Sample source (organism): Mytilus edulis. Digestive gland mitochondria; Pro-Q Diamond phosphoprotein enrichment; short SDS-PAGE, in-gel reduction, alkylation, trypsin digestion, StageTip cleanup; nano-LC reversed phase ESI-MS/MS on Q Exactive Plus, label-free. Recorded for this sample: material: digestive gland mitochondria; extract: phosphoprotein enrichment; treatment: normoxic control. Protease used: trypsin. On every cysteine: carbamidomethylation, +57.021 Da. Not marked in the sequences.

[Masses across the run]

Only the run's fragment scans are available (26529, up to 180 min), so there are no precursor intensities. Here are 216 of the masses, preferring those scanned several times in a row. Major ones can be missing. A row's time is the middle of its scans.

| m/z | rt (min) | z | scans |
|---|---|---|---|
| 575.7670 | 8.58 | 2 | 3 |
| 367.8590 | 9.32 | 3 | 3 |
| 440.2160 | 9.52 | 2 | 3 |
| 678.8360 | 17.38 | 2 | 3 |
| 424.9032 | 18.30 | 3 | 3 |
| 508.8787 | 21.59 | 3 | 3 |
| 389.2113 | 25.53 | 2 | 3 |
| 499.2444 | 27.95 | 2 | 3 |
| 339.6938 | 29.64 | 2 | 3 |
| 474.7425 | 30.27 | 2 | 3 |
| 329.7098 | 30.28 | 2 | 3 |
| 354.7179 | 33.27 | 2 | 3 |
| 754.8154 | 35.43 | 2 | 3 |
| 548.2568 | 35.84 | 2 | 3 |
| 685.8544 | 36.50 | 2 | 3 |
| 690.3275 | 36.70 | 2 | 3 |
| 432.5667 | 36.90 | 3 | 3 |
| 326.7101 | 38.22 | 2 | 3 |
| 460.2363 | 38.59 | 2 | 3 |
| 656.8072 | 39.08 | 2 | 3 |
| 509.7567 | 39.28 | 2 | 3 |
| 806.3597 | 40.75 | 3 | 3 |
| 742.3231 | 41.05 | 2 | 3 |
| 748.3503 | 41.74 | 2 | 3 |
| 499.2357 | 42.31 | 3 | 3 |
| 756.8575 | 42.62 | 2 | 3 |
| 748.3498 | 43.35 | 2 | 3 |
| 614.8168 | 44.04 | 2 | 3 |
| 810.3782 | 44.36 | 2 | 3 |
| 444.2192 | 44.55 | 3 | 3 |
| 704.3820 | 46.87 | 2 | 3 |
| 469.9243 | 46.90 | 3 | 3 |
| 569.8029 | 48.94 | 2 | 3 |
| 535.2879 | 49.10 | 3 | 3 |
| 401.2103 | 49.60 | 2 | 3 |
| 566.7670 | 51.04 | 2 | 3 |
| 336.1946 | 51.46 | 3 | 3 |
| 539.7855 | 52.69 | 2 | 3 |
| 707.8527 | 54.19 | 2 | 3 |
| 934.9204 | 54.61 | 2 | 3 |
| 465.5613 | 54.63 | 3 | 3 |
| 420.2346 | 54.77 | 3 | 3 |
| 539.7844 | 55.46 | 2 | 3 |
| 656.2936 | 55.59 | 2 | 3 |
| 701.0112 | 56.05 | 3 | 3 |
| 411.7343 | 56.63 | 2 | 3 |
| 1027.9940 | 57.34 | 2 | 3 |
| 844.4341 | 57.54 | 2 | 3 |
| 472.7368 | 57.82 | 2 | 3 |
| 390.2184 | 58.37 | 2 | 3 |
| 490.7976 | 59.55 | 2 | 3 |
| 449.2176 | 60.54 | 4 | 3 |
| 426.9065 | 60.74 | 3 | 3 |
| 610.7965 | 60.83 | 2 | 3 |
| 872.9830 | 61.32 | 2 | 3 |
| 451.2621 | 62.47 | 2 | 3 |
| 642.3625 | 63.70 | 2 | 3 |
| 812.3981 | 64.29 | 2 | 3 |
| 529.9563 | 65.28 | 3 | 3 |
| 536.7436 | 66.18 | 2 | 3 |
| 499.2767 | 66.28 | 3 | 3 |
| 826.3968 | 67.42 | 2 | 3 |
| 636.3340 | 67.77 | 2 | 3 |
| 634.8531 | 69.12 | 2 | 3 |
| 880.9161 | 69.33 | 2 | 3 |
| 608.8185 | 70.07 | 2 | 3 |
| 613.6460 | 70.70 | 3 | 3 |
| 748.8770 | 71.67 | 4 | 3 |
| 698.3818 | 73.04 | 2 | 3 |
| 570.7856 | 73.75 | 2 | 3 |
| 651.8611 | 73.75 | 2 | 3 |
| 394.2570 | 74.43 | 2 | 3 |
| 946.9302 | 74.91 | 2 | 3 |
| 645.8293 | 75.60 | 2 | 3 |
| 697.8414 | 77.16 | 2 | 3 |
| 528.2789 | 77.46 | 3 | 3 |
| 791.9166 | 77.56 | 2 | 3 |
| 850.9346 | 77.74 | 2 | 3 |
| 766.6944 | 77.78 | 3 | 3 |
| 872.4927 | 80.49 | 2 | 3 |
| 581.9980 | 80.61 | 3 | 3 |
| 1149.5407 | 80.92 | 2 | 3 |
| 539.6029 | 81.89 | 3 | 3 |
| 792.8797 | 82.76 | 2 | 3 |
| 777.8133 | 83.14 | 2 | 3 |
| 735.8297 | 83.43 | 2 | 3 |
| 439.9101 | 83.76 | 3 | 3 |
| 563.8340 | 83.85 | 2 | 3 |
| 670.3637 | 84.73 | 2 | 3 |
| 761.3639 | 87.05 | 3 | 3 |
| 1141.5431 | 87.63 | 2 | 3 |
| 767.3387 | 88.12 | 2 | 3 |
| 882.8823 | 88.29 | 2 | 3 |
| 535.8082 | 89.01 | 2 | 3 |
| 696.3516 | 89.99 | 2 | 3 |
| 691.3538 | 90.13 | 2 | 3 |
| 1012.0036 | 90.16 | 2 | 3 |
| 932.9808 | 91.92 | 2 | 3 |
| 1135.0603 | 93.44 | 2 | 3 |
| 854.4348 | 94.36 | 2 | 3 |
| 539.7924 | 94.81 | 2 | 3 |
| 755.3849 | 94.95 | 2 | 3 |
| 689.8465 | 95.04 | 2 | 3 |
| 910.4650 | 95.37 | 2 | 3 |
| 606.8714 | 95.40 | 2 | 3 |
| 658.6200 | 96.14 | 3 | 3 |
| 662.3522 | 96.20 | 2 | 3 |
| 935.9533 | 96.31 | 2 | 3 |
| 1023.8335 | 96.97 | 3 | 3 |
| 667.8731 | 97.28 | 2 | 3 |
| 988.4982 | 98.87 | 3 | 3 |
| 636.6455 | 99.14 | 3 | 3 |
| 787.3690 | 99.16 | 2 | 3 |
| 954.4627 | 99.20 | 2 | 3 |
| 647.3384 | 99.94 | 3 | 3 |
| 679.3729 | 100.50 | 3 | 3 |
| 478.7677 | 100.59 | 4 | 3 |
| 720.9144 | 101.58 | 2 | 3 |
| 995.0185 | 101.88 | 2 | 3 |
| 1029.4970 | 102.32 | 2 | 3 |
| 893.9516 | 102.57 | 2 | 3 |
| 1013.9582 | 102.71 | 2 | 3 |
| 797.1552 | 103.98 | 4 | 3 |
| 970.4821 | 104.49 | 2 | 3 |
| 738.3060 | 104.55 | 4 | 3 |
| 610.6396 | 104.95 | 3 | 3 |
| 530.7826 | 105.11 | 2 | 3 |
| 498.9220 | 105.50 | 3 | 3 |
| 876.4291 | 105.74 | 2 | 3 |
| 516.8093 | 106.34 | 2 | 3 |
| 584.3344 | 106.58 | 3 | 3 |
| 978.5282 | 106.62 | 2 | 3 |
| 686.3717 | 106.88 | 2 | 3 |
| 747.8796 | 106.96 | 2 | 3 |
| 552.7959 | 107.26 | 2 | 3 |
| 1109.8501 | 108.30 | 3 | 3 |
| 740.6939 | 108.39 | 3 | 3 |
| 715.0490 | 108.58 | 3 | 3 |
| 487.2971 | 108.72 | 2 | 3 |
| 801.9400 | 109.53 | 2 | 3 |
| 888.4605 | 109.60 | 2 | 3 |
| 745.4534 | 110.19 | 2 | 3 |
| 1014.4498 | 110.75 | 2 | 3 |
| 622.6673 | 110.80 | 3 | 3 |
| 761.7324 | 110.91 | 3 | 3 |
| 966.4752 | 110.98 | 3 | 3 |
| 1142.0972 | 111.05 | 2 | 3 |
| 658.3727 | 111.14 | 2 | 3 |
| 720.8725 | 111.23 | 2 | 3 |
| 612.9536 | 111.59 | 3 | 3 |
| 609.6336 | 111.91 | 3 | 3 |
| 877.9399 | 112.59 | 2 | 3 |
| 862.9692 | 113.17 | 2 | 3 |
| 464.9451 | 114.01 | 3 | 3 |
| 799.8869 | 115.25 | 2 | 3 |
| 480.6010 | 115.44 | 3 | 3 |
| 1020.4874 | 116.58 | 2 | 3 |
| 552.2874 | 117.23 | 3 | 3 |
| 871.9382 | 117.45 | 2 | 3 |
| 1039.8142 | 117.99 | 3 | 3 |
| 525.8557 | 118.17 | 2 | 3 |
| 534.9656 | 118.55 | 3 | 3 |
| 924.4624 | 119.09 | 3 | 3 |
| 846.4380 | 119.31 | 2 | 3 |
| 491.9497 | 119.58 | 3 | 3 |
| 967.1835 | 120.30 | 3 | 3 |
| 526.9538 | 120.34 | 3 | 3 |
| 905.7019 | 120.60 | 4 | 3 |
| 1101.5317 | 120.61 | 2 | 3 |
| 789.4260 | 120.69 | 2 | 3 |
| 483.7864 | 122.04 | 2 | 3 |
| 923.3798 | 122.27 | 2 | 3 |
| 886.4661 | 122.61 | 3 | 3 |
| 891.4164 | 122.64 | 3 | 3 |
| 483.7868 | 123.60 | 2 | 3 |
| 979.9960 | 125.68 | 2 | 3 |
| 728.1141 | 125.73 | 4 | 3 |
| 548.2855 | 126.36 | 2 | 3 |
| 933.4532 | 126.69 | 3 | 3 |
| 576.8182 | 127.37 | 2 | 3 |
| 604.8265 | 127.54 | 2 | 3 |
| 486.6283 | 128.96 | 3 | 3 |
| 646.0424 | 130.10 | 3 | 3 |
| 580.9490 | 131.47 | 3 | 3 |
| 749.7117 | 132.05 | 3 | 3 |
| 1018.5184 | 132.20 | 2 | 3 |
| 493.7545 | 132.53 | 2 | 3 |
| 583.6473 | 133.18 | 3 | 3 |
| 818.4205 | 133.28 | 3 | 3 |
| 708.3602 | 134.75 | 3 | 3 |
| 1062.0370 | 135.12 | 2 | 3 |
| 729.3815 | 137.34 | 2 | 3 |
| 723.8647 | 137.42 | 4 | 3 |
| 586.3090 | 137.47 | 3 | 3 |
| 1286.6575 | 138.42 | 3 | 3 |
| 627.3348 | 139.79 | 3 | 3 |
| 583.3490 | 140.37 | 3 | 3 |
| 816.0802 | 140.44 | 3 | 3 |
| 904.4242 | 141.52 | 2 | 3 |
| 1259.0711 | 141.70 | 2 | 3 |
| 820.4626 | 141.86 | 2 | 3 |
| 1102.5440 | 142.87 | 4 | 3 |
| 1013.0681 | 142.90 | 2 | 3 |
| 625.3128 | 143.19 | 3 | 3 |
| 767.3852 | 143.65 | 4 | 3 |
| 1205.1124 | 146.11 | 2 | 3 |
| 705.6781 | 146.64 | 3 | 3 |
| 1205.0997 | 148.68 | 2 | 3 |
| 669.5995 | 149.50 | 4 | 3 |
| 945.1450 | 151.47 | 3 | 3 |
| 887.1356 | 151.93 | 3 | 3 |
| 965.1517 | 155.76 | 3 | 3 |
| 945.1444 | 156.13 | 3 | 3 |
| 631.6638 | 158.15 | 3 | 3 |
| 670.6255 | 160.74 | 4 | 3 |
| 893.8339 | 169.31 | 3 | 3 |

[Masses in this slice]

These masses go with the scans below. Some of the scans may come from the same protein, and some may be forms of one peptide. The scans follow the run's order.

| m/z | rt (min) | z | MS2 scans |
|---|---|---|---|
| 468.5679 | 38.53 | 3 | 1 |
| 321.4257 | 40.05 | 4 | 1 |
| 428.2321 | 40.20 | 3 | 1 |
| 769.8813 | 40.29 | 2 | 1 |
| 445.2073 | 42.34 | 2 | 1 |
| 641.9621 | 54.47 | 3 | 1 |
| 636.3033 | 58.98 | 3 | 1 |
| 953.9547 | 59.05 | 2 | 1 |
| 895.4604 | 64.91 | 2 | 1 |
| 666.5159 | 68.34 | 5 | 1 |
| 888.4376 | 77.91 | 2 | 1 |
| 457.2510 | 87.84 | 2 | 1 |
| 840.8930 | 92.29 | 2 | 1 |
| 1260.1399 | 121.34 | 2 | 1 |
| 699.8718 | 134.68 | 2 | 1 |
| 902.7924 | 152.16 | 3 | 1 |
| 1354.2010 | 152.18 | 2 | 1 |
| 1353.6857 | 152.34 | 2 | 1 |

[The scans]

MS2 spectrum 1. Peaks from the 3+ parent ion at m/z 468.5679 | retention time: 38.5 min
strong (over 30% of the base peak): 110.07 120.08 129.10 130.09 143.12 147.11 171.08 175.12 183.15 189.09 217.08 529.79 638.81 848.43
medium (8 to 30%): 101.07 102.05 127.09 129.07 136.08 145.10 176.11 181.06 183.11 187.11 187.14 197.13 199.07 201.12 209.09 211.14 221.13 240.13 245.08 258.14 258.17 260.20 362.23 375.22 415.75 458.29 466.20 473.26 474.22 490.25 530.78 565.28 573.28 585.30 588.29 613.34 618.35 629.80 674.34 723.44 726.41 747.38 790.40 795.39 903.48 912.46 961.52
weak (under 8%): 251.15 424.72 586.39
Peptide call: TDEPITEKDVEK 0.99
Annotation:
| m/z | ion |
|---|---|
| 129.10 | y1-H2O |
| 848.43 | y7 |
| 147.11 | y1 |
| 217.08 | b2 |
| 130.09 | y1-NH3 |
| 189.09 | a2 |
| 529.79 | y9++ |
| 258.14 | y2-H2O |
| 102.05 | immonium E |
| 961.52 | y8 |
| 618.35 | y5 |
| 585.30 | y10-H2O++ |
| 375.22 | y3 |
| 747.38 | y6 |
| 199.07 | b2-H2O |
| 490.25 | y4 |
| 474.22 | int TEKD |
| 424.72 | y7++ |

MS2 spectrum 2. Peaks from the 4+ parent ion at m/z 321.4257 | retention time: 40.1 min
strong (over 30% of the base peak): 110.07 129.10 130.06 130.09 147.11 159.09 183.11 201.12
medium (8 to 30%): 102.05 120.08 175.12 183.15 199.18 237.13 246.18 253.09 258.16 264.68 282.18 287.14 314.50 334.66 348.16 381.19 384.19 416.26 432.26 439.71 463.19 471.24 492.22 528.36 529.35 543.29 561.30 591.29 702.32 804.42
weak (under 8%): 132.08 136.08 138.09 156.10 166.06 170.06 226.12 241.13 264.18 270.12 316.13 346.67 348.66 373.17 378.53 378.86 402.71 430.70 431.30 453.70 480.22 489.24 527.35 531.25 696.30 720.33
Peptide call: LEVHDKEWVK 0.99
Annotation:
| m/z | ion |
|---|---|
| 110.07 | immonium H |
| 129.10 | y1-H2O |
| 130.09 | y1-NH3 |
| 147.11 | y1 |
| 159.09 | immonium W |
| 471.24 | y7++ |
| 102.05 | immonium E |
| 246.18 | y2 |
| 314.50 | y7+++ |
| 432.26 | y3 |
| 561.30 | y4 |
| 543.29 | y4-H2O |
| 381.19 | int HDK |
| 804.42 | y6 |
| 402.71 | y6++ |
| 373.17 | int DKE |

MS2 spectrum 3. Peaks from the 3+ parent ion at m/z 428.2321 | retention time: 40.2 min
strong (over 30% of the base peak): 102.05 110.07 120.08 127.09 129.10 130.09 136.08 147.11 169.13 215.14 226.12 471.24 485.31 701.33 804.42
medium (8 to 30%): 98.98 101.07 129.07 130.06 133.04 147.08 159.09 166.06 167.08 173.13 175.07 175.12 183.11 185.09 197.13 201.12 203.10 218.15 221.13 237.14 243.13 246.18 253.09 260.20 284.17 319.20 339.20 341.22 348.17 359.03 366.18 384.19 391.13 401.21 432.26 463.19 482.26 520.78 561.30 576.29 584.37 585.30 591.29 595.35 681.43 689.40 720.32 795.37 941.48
The same neutral mass as scan 2, in a different charge state and at about the same time. Recurring here: that scan's y1, y2, y4, y6 and y7++.
Peptide call: LEVHDKEWVK 0.99
Annotation:
| m/z | ion |
|---|---|
| 129.10 | y1-H2O |
| 110.07 | immonium H |
| 147.11 | y1 |
| 130.09 | y1-NH3 |
| 471.24 | y7++ |
| 215.14 | a2 |
| 102.05 | immonium E |
| 804.42 | y6 |
| 159.09 | immonium W |
| 576.29 | y9-H2O++ |
| 243.13 | b2 |
| 246.18 | y2 |
| 941.48 | y7 |
| 561.30 | y4 |
| 520.78 | y8++ |
| 585.30 | y9++ |
| 689.40 | y5 |
| 348.17 | int EVH-H2O |
| 366.18 | int EVH |

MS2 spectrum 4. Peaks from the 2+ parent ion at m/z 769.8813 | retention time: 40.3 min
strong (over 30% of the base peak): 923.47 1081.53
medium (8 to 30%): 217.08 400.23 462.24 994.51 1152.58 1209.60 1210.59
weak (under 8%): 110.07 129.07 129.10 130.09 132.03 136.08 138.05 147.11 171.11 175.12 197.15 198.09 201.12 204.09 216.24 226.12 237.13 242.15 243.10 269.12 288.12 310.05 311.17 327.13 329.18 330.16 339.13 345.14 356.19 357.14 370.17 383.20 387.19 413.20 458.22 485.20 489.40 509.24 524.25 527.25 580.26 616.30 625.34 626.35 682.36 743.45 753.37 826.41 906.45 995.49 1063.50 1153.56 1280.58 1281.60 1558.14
Peptide call: TDIGASAPGSGPQPQR 0.99
Annotation:
| m/z | ion |
|---|---|
| 923.47 | y9 |
| 1081.53 | y11 |
| 994.51 | y10 |
| 1209.60 | y13 |
| 217.08 | b2 |
| 1152.58 | y12 |
| 462.24 | y9++ |
| 400.23 | y3 |
| 826.41 | y8 |
| 175.12 | y1 |
| 625.34 | y5 |
| 527.25 | b6-H2O |
| 682.36 | y6 |
| 171.11 | int IG |
| 906.45 | y9-NH3 |
| 383.20 | y3-NH3 |
| 458.22 | b5 |
| 387.19 | b4 |
| 616.30 | b7 |
| 242.15 | int IGA |
| 226.12 | int PQ |
| 330.16 | b3 |
| 370.17 | int SGPQ |
| 129.07 | int GA |

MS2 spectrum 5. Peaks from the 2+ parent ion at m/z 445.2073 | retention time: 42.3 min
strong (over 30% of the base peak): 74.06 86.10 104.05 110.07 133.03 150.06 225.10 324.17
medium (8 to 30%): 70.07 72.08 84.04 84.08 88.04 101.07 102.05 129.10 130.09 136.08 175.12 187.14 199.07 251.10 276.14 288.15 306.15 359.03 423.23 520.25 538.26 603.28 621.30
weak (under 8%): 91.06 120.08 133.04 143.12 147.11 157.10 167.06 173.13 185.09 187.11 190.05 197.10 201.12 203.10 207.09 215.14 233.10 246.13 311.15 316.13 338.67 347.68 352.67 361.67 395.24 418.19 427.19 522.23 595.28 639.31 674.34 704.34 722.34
Peptide call: HSVVDTTM 0.99
Annotation:
| m/z | ion |
|---|---|
| 150.06 | y1 |
| 74.06 | immonium T |
| 110.07 | immonium H |
| 104.05 | immonium M |
| 225.10 | b2 |
| 324.17 | b3 |
| 538.26 | b5 |
| 423.23 | b4 |
| 621.30 | b6-H2O |
| 72.08 | immonium V |
| 251.10 | y2 |
| 520.25 | b5-H2O |
| 306.15 | b3-H2O |
| 88.04 | immonium D |
| 639.31 | b6 |
| 187.11 | int SV |
| 207.09 | b2-H2O |
| 185.09 | int TT-H2O |
| 395.24 | a4 |
| 197.10 | a2 |
| 361.67 | b7-H2O++ |
| 722.34 | b7-H2O |
| 233.10 | y2-H2O |
| 311.15 | b6-H2O++ |
| 203.10 | int TT |

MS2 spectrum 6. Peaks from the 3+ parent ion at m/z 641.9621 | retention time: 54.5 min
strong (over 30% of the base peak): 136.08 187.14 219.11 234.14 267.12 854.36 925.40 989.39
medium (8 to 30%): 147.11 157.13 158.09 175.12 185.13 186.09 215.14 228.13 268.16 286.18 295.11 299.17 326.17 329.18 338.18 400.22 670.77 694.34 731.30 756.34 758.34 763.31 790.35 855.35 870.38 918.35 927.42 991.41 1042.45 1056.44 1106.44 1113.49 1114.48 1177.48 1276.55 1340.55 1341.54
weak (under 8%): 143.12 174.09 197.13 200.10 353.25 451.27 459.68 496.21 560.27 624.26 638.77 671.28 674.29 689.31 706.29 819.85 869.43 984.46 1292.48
Peptide call: LATLNAYADHTEM[+15.9949]QN[+0.9840]SK 0.75; else LATLNAYADHTEM[+15.9949]Q[+0.9840]NSK 0.20
Too few site-determining ions to place the modification firmly.
Annotation, taking the likeliest candidate:
| m/z | ion |
|---|---|
| 854.36 | y7 |
| 136.08 | immonium Y |
| 234.14 | y2 |
| 157.13 | a2 |
| 185.13 | b2 |
| 763.31 | y13++ |
| 1177.48 | y10 |
| 268.16 | b3-H2O |
| 147.11 | y1 |
| 670.77 | y11++ |
| 1276.55 | y11-CH4SO |
| 991.41 | y8 |
| 870.38 | y15++ |
| 927.42 | y8-CH4SO |
| 1341.54 | y11 isotope |
| 1340.55 | y11 |
| 299.17 | int LNA |
| 286.18 | b3 |
| 329.18 | int TLN |
| 1042.45 | y9-CH4SO |
| 1106.44 | y9 |
| 400.22 | int ATLN |
| 624.26 | y5 |
| 706.29 | y12++ |
| 560.27 | y5-CH4SO |
| 674.29 | y12-CH4SO++ |
| 638.77 | y11-CH4SO++ |
| 496.21 | y8++ |
| 819.85 | y14++ |
| 689.31 | y6-CH4SO |

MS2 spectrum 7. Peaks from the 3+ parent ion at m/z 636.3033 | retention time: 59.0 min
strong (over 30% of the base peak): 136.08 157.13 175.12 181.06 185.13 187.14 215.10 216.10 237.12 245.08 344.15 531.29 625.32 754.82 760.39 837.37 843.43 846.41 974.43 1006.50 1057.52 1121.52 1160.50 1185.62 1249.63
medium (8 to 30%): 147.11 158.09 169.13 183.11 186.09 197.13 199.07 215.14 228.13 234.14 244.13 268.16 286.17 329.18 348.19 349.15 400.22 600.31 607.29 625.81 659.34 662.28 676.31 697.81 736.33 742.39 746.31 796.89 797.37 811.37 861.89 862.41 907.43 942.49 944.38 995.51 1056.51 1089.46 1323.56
Peptide call: LATLNAYADHTEMQNSK 0.99
Annotation:
| m/z | ion |
|---|---|
| 837.37 | y7 |
| 136.08 | immonium Y |
| 1160.50 | y10 |
| 157.13 | a2 |
| 754.82 | y13++ |
| 974.43 | y8 |
| 185.13 | b2 |
| 1089.46 | y9 |
| 662.28 | y11++ |
| 234.14 | y2 |
| 1323.56 | y11 |
| 268.16 | b3-H2O |
| 746.31 | y13-NH3++ |
| 286.17 | b3 |
| 349.15 | int NAY |
| 147.11 | y1 |
| 348.19 | y3 |
| 607.29 | y5 |
| 736.33 | y6 |
| 811.37 | y14++ |
| 400.22 | int ATLN |
| 329.18 | int TLN |
| 697.81 | y12++ |
| 861.89 | y15++ |

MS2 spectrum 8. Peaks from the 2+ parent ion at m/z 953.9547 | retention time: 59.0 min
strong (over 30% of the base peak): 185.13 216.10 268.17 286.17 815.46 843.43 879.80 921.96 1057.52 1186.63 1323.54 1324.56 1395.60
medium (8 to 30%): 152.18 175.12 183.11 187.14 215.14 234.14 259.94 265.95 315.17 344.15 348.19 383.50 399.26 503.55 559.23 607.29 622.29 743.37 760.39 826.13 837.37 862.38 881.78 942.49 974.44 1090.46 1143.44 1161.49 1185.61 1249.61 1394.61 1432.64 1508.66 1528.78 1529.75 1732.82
Same neutral mass as scan 7, at another charge and at about the same time. Shared peaks include scan 7's b2, b3, y2, y3, y5, y7, y8 and y11.
Peptide call: LATLNAYADHTEMQNSK 0.99
Annotation:
| m/z | ion |
|---|---|
| 185.13 | b2 |
| 286.17 | b3 |
| 1323.54 | y11 |
| 268.17 | b3-H2O |
| 1395.60 | y12 isotope |
| 1508.66 | y13 |
| 348.19 | y3 |
| 974.44 | y8 |
| 607.29 | y5 |
| 1394.61 | y12 |
| 837.37 | y7 |
| 399.26 | b4 |
| 234.14 | y2 |

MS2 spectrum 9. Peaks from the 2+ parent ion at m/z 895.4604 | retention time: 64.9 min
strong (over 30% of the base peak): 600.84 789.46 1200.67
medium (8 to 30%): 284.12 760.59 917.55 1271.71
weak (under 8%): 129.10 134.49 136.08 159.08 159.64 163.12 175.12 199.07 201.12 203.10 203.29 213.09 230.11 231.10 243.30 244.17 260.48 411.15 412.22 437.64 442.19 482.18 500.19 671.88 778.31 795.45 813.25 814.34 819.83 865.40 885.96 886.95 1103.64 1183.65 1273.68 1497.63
Peptide call: ETESAAPGEKPTFLGVR at M+1 0.99
Annotation:
| m/z | ion |
|---|---|
| 1200.67 | y11 |
| 600.84 | y11++ |
| 789.46 | y7 |
| 1271.71 | y12 |
| 917.55 | y8 |
| 284.12 | int PGE |
| 213.09 | b2-H2O |
| 412.22 | int PGEK |
| 231.10 | b2 |
| 1183.65 | y11-NH3 |
| 159.08 | int SA |
| 175.12 | y1 |
| 500.19 | b5-H2O |
| 885.96 | prec-H2O++ |
| 671.88 | y13++ |
| 230.11 | int SAA |
| 203.10 | a2 |

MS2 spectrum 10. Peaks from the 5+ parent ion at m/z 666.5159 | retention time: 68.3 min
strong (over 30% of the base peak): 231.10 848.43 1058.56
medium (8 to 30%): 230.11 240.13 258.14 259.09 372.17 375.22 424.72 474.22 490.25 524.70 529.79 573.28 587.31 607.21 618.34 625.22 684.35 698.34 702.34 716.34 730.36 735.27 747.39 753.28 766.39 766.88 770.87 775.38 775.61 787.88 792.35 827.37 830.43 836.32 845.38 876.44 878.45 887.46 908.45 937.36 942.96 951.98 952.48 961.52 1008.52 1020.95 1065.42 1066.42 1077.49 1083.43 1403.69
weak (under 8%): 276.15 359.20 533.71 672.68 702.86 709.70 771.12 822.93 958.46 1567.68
Peptide call: TEENNHEQTTQ[+0.9840]IEEIKTDEPITEKDVEK 0.45; else TEENNHEQTTQIEEIKTDEPITEKDVEK at M+1 0.45
Annotation, taking the likeliest candidate:
| m/z | ion |
|---|---|
| 848.43 | y7 |
| 231.10 | b2 |
| 1058.56 | y9 |
| 952.48 | y16++ isotope |
| 702.34 | y12++ |
| 618.34 | y5 |
| 474.22 | int KTDE |
| 766.39 | y13++ |
| 529.79 | y9++ |
| 747.39 | y6 |
| 1008.52 | y17++ |
| 490.25 | y4 |
| 1083.43 | b9 |
| 951.98 | y16++ |
| 1403.69 | y12 |
| 375.22 | y3 |
| 961.52 | y8 |
| 258.14 | y2-H2O |
| 684.35 | int PITEKD |
| 259.09 | int EE |
| 424.72 | y7++ |
| 942.96 | y16-H2O++ |
| 836.32 | b7-H2O |
| 878.45 | y15-H2O++ |
| 1066.42 | b9-NH3 |
| 830.43 | y7-H2O |
| 887.46 | y15++ |
| 730.36 | y6-NH3 |
| 230.11 | int QT |
| 1065.42 | b9-H2O |
| 276.15 | y2 |
| 533.71 | b9-NH3++ |
| 672.68 | y17+++ |
| 822.93 | y14++ |

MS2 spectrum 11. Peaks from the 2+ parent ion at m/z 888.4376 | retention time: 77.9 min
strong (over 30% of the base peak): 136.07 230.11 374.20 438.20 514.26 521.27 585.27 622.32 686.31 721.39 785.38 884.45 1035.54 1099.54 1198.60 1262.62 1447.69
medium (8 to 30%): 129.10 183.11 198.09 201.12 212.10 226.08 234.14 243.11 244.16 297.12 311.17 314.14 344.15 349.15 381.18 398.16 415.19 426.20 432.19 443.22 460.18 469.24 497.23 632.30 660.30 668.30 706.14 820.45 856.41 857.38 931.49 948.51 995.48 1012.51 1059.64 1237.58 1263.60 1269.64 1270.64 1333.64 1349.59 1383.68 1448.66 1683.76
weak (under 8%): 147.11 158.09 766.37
Peptide call: VTQNAYSQVVTFGM[+15.9949]SK 0.99
Annotation:
| m/z | ion |
|---|---|
| 686.31 | y6 |
| 785.38 | y7 |
| 1099.54 | y10 |
| 1035.54 | y10-CH4SO |
| 438.20 | y4 |
| 1198.60 | y11-CH4SO |
| 622.32 | y6-CH4SO |
| 1262.62 | y11 |
| 884.45 | y8 |
| 585.27 | y5 |
| 721.39 | y7-CH4SO |
| 230.11 | int TQ |
| 514.26 | b5 |
| 374.20 | y4-CH4SO |
| 136.07 | immonium Y |
| 521.27 | y5-CH4SO |
| 1447.69 | y13 |
| 129.10 | y1-H2O |
| 820.45 | y8-CH4SO |
| 415.19 | int TQNA |
| 243.11 | int QN |
| 1333.64 | y12 |
| 234.14 | y2 |
| 1012.51 | y9 |
| 311.17 | b3-H2O |
| 349.15 | int NAY |
| 183.11 | b2-H2O |
| 344.15 | int TQN |
| 314.14 | int QNA |
| 201.12 | b2 |
| 443.22 | b4 |
| 660.30 | b6-NH3 |
| 212.10 | int TQ-H2O |
| 426.20 | b4-NH3 |
| 995.48 | y9-NH3 |
| 1270.64 | y12-CH4SO isotope |
| 948.51 | y9-CH4SO |
| 497.23 | b5-NH3 |
| 381.18 | y3 |
| 1269.64 | y12-CH4SO |
| 668.30 | y6-H2O |
| 147.11 | y1 |

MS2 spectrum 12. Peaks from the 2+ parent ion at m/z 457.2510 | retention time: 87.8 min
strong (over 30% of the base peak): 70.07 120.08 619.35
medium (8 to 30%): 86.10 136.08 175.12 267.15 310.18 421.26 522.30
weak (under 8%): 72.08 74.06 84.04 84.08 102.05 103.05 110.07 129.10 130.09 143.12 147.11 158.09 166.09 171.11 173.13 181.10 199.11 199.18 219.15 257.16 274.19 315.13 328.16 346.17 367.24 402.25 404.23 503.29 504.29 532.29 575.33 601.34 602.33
Peptide call: FFPTFVR 0.99
Annotation:
| m/z | ion |
|---|---|
| 120.08 | immonium F |
| 619.35 | y5 |
| 70.07 | immonium P |
| 267.15 | a2 |
| 522.30 | y4 |
| 310.18 | y5++ |
| 421.26 | y3 |
| 175.12 | y1 |
| 171.11 | int PT-CO |
| 72.08 | immonium V |
| 601.34 | y5-H2O |
| 199.11 | int PT |
| 346.17 | int FPT |
| 602.33 | y5-NH3 |
| 74.06 | immonium T |
| 181.10 | int PT-H2O |
| 328.16 | int FPT-H2O |
| 504.29 | y4-H2O |
| 257.16 | y2-NH3 |
| 404.23 | y3-NH3 |
| 274.19 | y2 |
| 158.09 | y1-NH3 |

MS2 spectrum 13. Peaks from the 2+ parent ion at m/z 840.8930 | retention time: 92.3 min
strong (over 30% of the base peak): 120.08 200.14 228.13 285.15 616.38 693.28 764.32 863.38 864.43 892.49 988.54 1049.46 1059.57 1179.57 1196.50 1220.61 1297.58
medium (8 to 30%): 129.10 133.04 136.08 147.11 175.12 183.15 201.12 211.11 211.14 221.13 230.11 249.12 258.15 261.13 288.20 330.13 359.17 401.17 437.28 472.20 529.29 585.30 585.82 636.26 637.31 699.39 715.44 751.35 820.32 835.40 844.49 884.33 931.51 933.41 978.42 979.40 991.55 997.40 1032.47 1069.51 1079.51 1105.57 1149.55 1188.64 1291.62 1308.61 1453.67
Peptide call: NIGVTFADVAGCEEAK 0.90
Annotation:
| m/z | ion |
|---|---|
| 228.13 | b2 |
| 200.14 | a2 |
| 285.15 | b3 |
| 120.08 | immonium F |
| 764.32 | y7 |
| 1049.46 | y10 |
| 1297.58 | y12 |
| 693.28 | y6 |
| 863.38 | y8 |
| 1196.50 | y11 |
| 978.42 | y9 |
| 1453.67 | y14 |
| 129.10 | y1-H2O |
| 330.13 | int EEA |
| 133.04 | immonium C(cam) |
| 211.11 | b2-NH3 |
| 147.11 | y1 |
| 201.12 | y2-NH3 |
| 636.26 | y5 |
| 258.15 | int GVT |

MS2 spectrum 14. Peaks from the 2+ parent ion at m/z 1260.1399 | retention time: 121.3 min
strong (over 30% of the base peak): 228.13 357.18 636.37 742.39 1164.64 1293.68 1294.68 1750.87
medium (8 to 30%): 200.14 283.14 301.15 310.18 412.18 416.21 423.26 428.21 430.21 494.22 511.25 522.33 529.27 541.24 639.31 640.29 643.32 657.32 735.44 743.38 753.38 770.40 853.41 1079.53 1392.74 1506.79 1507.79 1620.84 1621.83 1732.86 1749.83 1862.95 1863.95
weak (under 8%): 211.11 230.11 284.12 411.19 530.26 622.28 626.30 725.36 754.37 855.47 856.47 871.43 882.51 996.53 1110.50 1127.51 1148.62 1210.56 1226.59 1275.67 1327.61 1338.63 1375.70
Peptide call: NLEATQIENNVEPANFVNVIYK 0.99
Annotation:
| m/z | ion |
|---|---|
| 1164.64 | y10 |
| 636.37 | y5 |
| 1294.68 | y11 isotope |
| 1293.68 | y11 |
| 228.13 | b2 |
| 357.18 | b3 |
| 310.18 | y2 |
| 529.27 | b5 |
| 428.21 | b4 |
| 423.26 | y3 |
| 200.14 | a2 |
| 283.14 | int PAN |
| 1863.95 | y16 isotope |
| 430.21 | int PANF |
| 1507.79 | y13 isotope |
| 657.32 | b6 |
| 639.31 | b6-H2O |
| 770.40 | b7 |
| 643.32 | int PANFVN |
| 1392.74 | y12 |
| 511.25 | b5-H2O |
| 301.15 | int ATQ |
| 753.38 | b7-NH3 |
| 1732.86 | y15-NH3 |
| 640.29 | b6-NH3 |
| 412.18 | int EPAN |
| 1506.79 | y13 |
| 1620.84 | y14 |
| 735.44 | y6 |
| 1862.95 | y16 |
| 522.33 | y4 |
| 211.11 | b2-NH3 |
| 882.51 | y7 |
| 230.11 | int TQ |
| 1275.67 | y11-H2O |
| 1338.63 | b12-NH3 |
| 1226.59 | b11 |
| 1110.50 | b10-NH3 |
| 411.19 | b4-NH3 |

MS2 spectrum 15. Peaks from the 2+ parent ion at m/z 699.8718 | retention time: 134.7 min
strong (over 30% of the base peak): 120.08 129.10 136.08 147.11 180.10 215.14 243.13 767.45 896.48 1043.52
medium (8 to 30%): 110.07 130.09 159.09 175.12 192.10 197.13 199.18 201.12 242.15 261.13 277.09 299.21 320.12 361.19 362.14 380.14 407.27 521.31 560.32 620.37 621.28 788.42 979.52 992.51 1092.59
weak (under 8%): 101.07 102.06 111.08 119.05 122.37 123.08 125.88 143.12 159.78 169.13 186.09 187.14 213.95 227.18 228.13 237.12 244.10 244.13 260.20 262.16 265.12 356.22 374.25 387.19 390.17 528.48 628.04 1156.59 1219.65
Peptide call: IEIM[+15.9949]EFVNFLK 0.99
Annotation:
| m/z | ion |
|---|---|
| 120.08 | immonium F |
| 243.13 | b2 |
| 215.14 | a2 |
| 147.11 | y1 |
| 896.48 | y7 |
| 129.10 | y1-H2O |
| 767.45 | y6 |
| 1043.52 | y8 |
| 261.13 | int IM[+15.9949] |
| 979.52 | y8-CH4SO |
| 130.09 | y1-NH3 |
| 521.31 | y4 |
| 277.09 | int M[+15.9949]E |
| 620.37 | y5 |
| 407.27 | y3 |
| 361.19 | int FVN |
| 102.06 | immonium E |
| 1156.59 | y9 |
| 390.17 | int EIM[+15.9949] |
| 356.22 | b3 |
| 260.20 | y2 |

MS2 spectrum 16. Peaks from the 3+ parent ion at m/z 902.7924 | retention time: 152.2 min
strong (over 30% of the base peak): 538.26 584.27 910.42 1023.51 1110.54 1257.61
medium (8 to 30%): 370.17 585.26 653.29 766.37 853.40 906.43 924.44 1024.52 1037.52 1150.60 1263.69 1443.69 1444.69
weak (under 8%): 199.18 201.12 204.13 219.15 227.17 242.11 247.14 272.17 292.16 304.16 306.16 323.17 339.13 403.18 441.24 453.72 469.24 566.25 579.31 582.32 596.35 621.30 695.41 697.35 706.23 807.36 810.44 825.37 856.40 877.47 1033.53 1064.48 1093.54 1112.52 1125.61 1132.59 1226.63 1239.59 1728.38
Peptide call: LLPGSQVDPGSVLWFSIGSIDSFER 0.90
Annotation:
| m/z | ion |
|---|---|
| 910.42 | y8 |
| 1110.54 | y10 |
| 584.27 | int PGSQVD |
| 538.26 | y4 |
| 1257.61 | y11 |
| 1023.51 | y9 |
| 1263.69 | b13 |
| 853.40 | y7 |
| 1444.69 | y12 isotope |
| 653.29 | y5 |
| 1150.60 | b12 |
| 1443.69 | y12 |
| 370.17 | int PGSQ |
| 766.37 | y6 |
| 1033.53 | b11-H2O |
| 201.12 | int SI |
| 1132.59 | b12-H2O |
| 199.18 | a2 |
| 810.44 | b8 |
| 469.24 | int PGSQV |
| 1239.59 | y11-H2O |
| 579.31 | b6-NH3 |
| 242.11 | int PGS |
| 596.35 | b6 |
| 227.17 | b2 |
| 695.41 | b7 |
| 304.16 | y2 |

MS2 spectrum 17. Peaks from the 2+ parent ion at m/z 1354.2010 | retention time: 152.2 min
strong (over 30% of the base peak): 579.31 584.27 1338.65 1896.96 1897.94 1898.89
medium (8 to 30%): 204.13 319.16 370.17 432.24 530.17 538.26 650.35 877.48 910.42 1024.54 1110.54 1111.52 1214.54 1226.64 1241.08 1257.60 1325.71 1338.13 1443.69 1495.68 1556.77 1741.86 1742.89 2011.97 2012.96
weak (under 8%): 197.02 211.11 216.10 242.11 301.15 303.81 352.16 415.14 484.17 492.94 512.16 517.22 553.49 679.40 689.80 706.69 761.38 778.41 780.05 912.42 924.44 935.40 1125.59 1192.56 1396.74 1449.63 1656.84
Peptide call: LLPGSQVDPGSVLWFSIGSIDSFER at M+1 0.85
Annotation:
| m/z | ion |
|---|---|
| 1896.96 | y17 |
| 584.27 | int PGSQVD |
| 579.31 | b6-NH3 |
| 538.26 | y4 |
| 2012.96 | y18 isotope |
| 1257.60 | y11 |
| 1110.54 | y10 |
| 370.17 | int PGSQ |
| 910.42 | y8 |
| 1556.77 | y13 |
| 1742.89 | y15 |
| 1443.69 | y12 |
| 2011.97 | y18 |
| 1111.52 | y20-NH3++ |
| 242.11 | int PGS |

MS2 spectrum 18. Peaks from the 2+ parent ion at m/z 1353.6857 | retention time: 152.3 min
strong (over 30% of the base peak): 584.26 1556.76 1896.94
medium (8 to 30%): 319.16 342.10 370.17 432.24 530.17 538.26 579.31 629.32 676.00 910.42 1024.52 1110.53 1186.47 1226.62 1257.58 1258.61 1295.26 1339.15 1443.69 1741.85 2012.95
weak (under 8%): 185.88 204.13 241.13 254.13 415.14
Same neutral mass as scan 16, in a different charge state and at about the same time. Shared peaks include that scan's y4, y8, y10 and y12.
Peptide call: LLPGSQVDPGSVLWFSIGSIDSFER 0.90
Annotation:
| m/z | ion |
|---|---|
| 1896.94 | y17 |
| 584.26 | int PGSQVD |
| 1556.76 | y13 |
| 1443.69 | y12 |
| 1110.53 | y10 |
| 910.42 | y8 |
| 579.31 | b6-NH3 |
| 370.17 | int PGSQ |
| 538.26 | y4 |

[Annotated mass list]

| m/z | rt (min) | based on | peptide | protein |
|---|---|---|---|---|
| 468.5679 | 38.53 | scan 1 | TDEPITEKDVEK | Uncharacterized protein (A0A8S3TCP7) |
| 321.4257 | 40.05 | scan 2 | LEVHDKEWVK | AFG3 (A0A8S3TA38) |
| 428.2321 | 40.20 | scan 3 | LEVHDKEWVK | AFG3 (A0A8S3TA38) |
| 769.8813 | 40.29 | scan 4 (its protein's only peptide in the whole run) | TDIGASAPGSGPQPQR | Ras GTPase-activating protein-binding protein 1,Ras GTPase-activating protein-binding protein 2 (A0A8S3UQB8) (rests on one peptide) |
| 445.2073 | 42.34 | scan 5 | HSVVDTTM | Uncharacterized protein (A0A8S3TCP7) |
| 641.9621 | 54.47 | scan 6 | LATLNAYADHTEM[+15.9949]QN[+0.9840]SK (site uncertain) | Uncharacterized protein (A0A8S3TCP7) |
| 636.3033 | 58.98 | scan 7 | LATLNAYADHTEMQNSK | Uncharacterized protein (A0A8S3TCP7) |
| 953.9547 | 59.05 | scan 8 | LATLNAYADHTEMQNSK | Uncharacterized protein (A0A8S3TCP7) |
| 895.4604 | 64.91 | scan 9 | ETESAAPGEKPTFLGVR at M+1 | Anion exchange protein (A0A8S3UE37) |
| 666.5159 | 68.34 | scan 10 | TEENNHEQTTQ[+0.9840]IEEIKTDEPITEKDVEK (modification uncertain) | Uncharacterized protein (A0A8S3TCP7) |
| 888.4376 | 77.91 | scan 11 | VTQNAYSQVVTFGM[+15.9949]SK | AFG3 (A0A8S3TA38) |
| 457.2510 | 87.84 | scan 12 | FFPTFVR | Anion exchange protein (A0A8S3UE37) |
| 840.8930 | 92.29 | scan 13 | NIGVTFADVAGCEEAK | AFG3 (A0A8S3TA38) |
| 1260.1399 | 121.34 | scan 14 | NLEATQIENNVEPANFVNVIYK | AFG3 (A0A8S3TA38) |
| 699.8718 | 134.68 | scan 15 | IEIM[+15.9949]EFVNFLK | AFG3 (A0A8S3TA38) |
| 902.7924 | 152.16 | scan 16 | LLPGSQVDPGSVLWFSIGSIDSFER | AFG3 (A0A8S3TA38) |
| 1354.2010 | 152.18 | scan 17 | LLPGSQVDPGSVLWFSIGSIDSFER at M+1 | AFG3 (A0A8S3TA38) |
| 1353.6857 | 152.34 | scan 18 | LLPGSQVDPGSVLWFSIGSIDSFER | AFG3 (A0A8S3TA38) |

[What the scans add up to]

- Scans 1, 5, 6, 7, 8 and 10: 4 peptides of Uncharacterized protein (MEDL_41114, A0A8S3TCP7). These scans cover residues 34-61 and 279-303 of its 303 residues.
- Scans 2, 3, 11, 13, 14, 15, 16, 17 and 18: 6 peptides of AFG3 (MEDL_41288, A0A8S3TA38). These scans cover residues 1434-1443, 1446-1492, 1548-1574 and 1850-1865 of its 1880 residues.
- Scans 9 and 12: 2 peptides of Anion exchange protein (MEDL_56177, A0A8S3UE37). These scans cover residues 736-742 and 877-893 of its 1140 residues.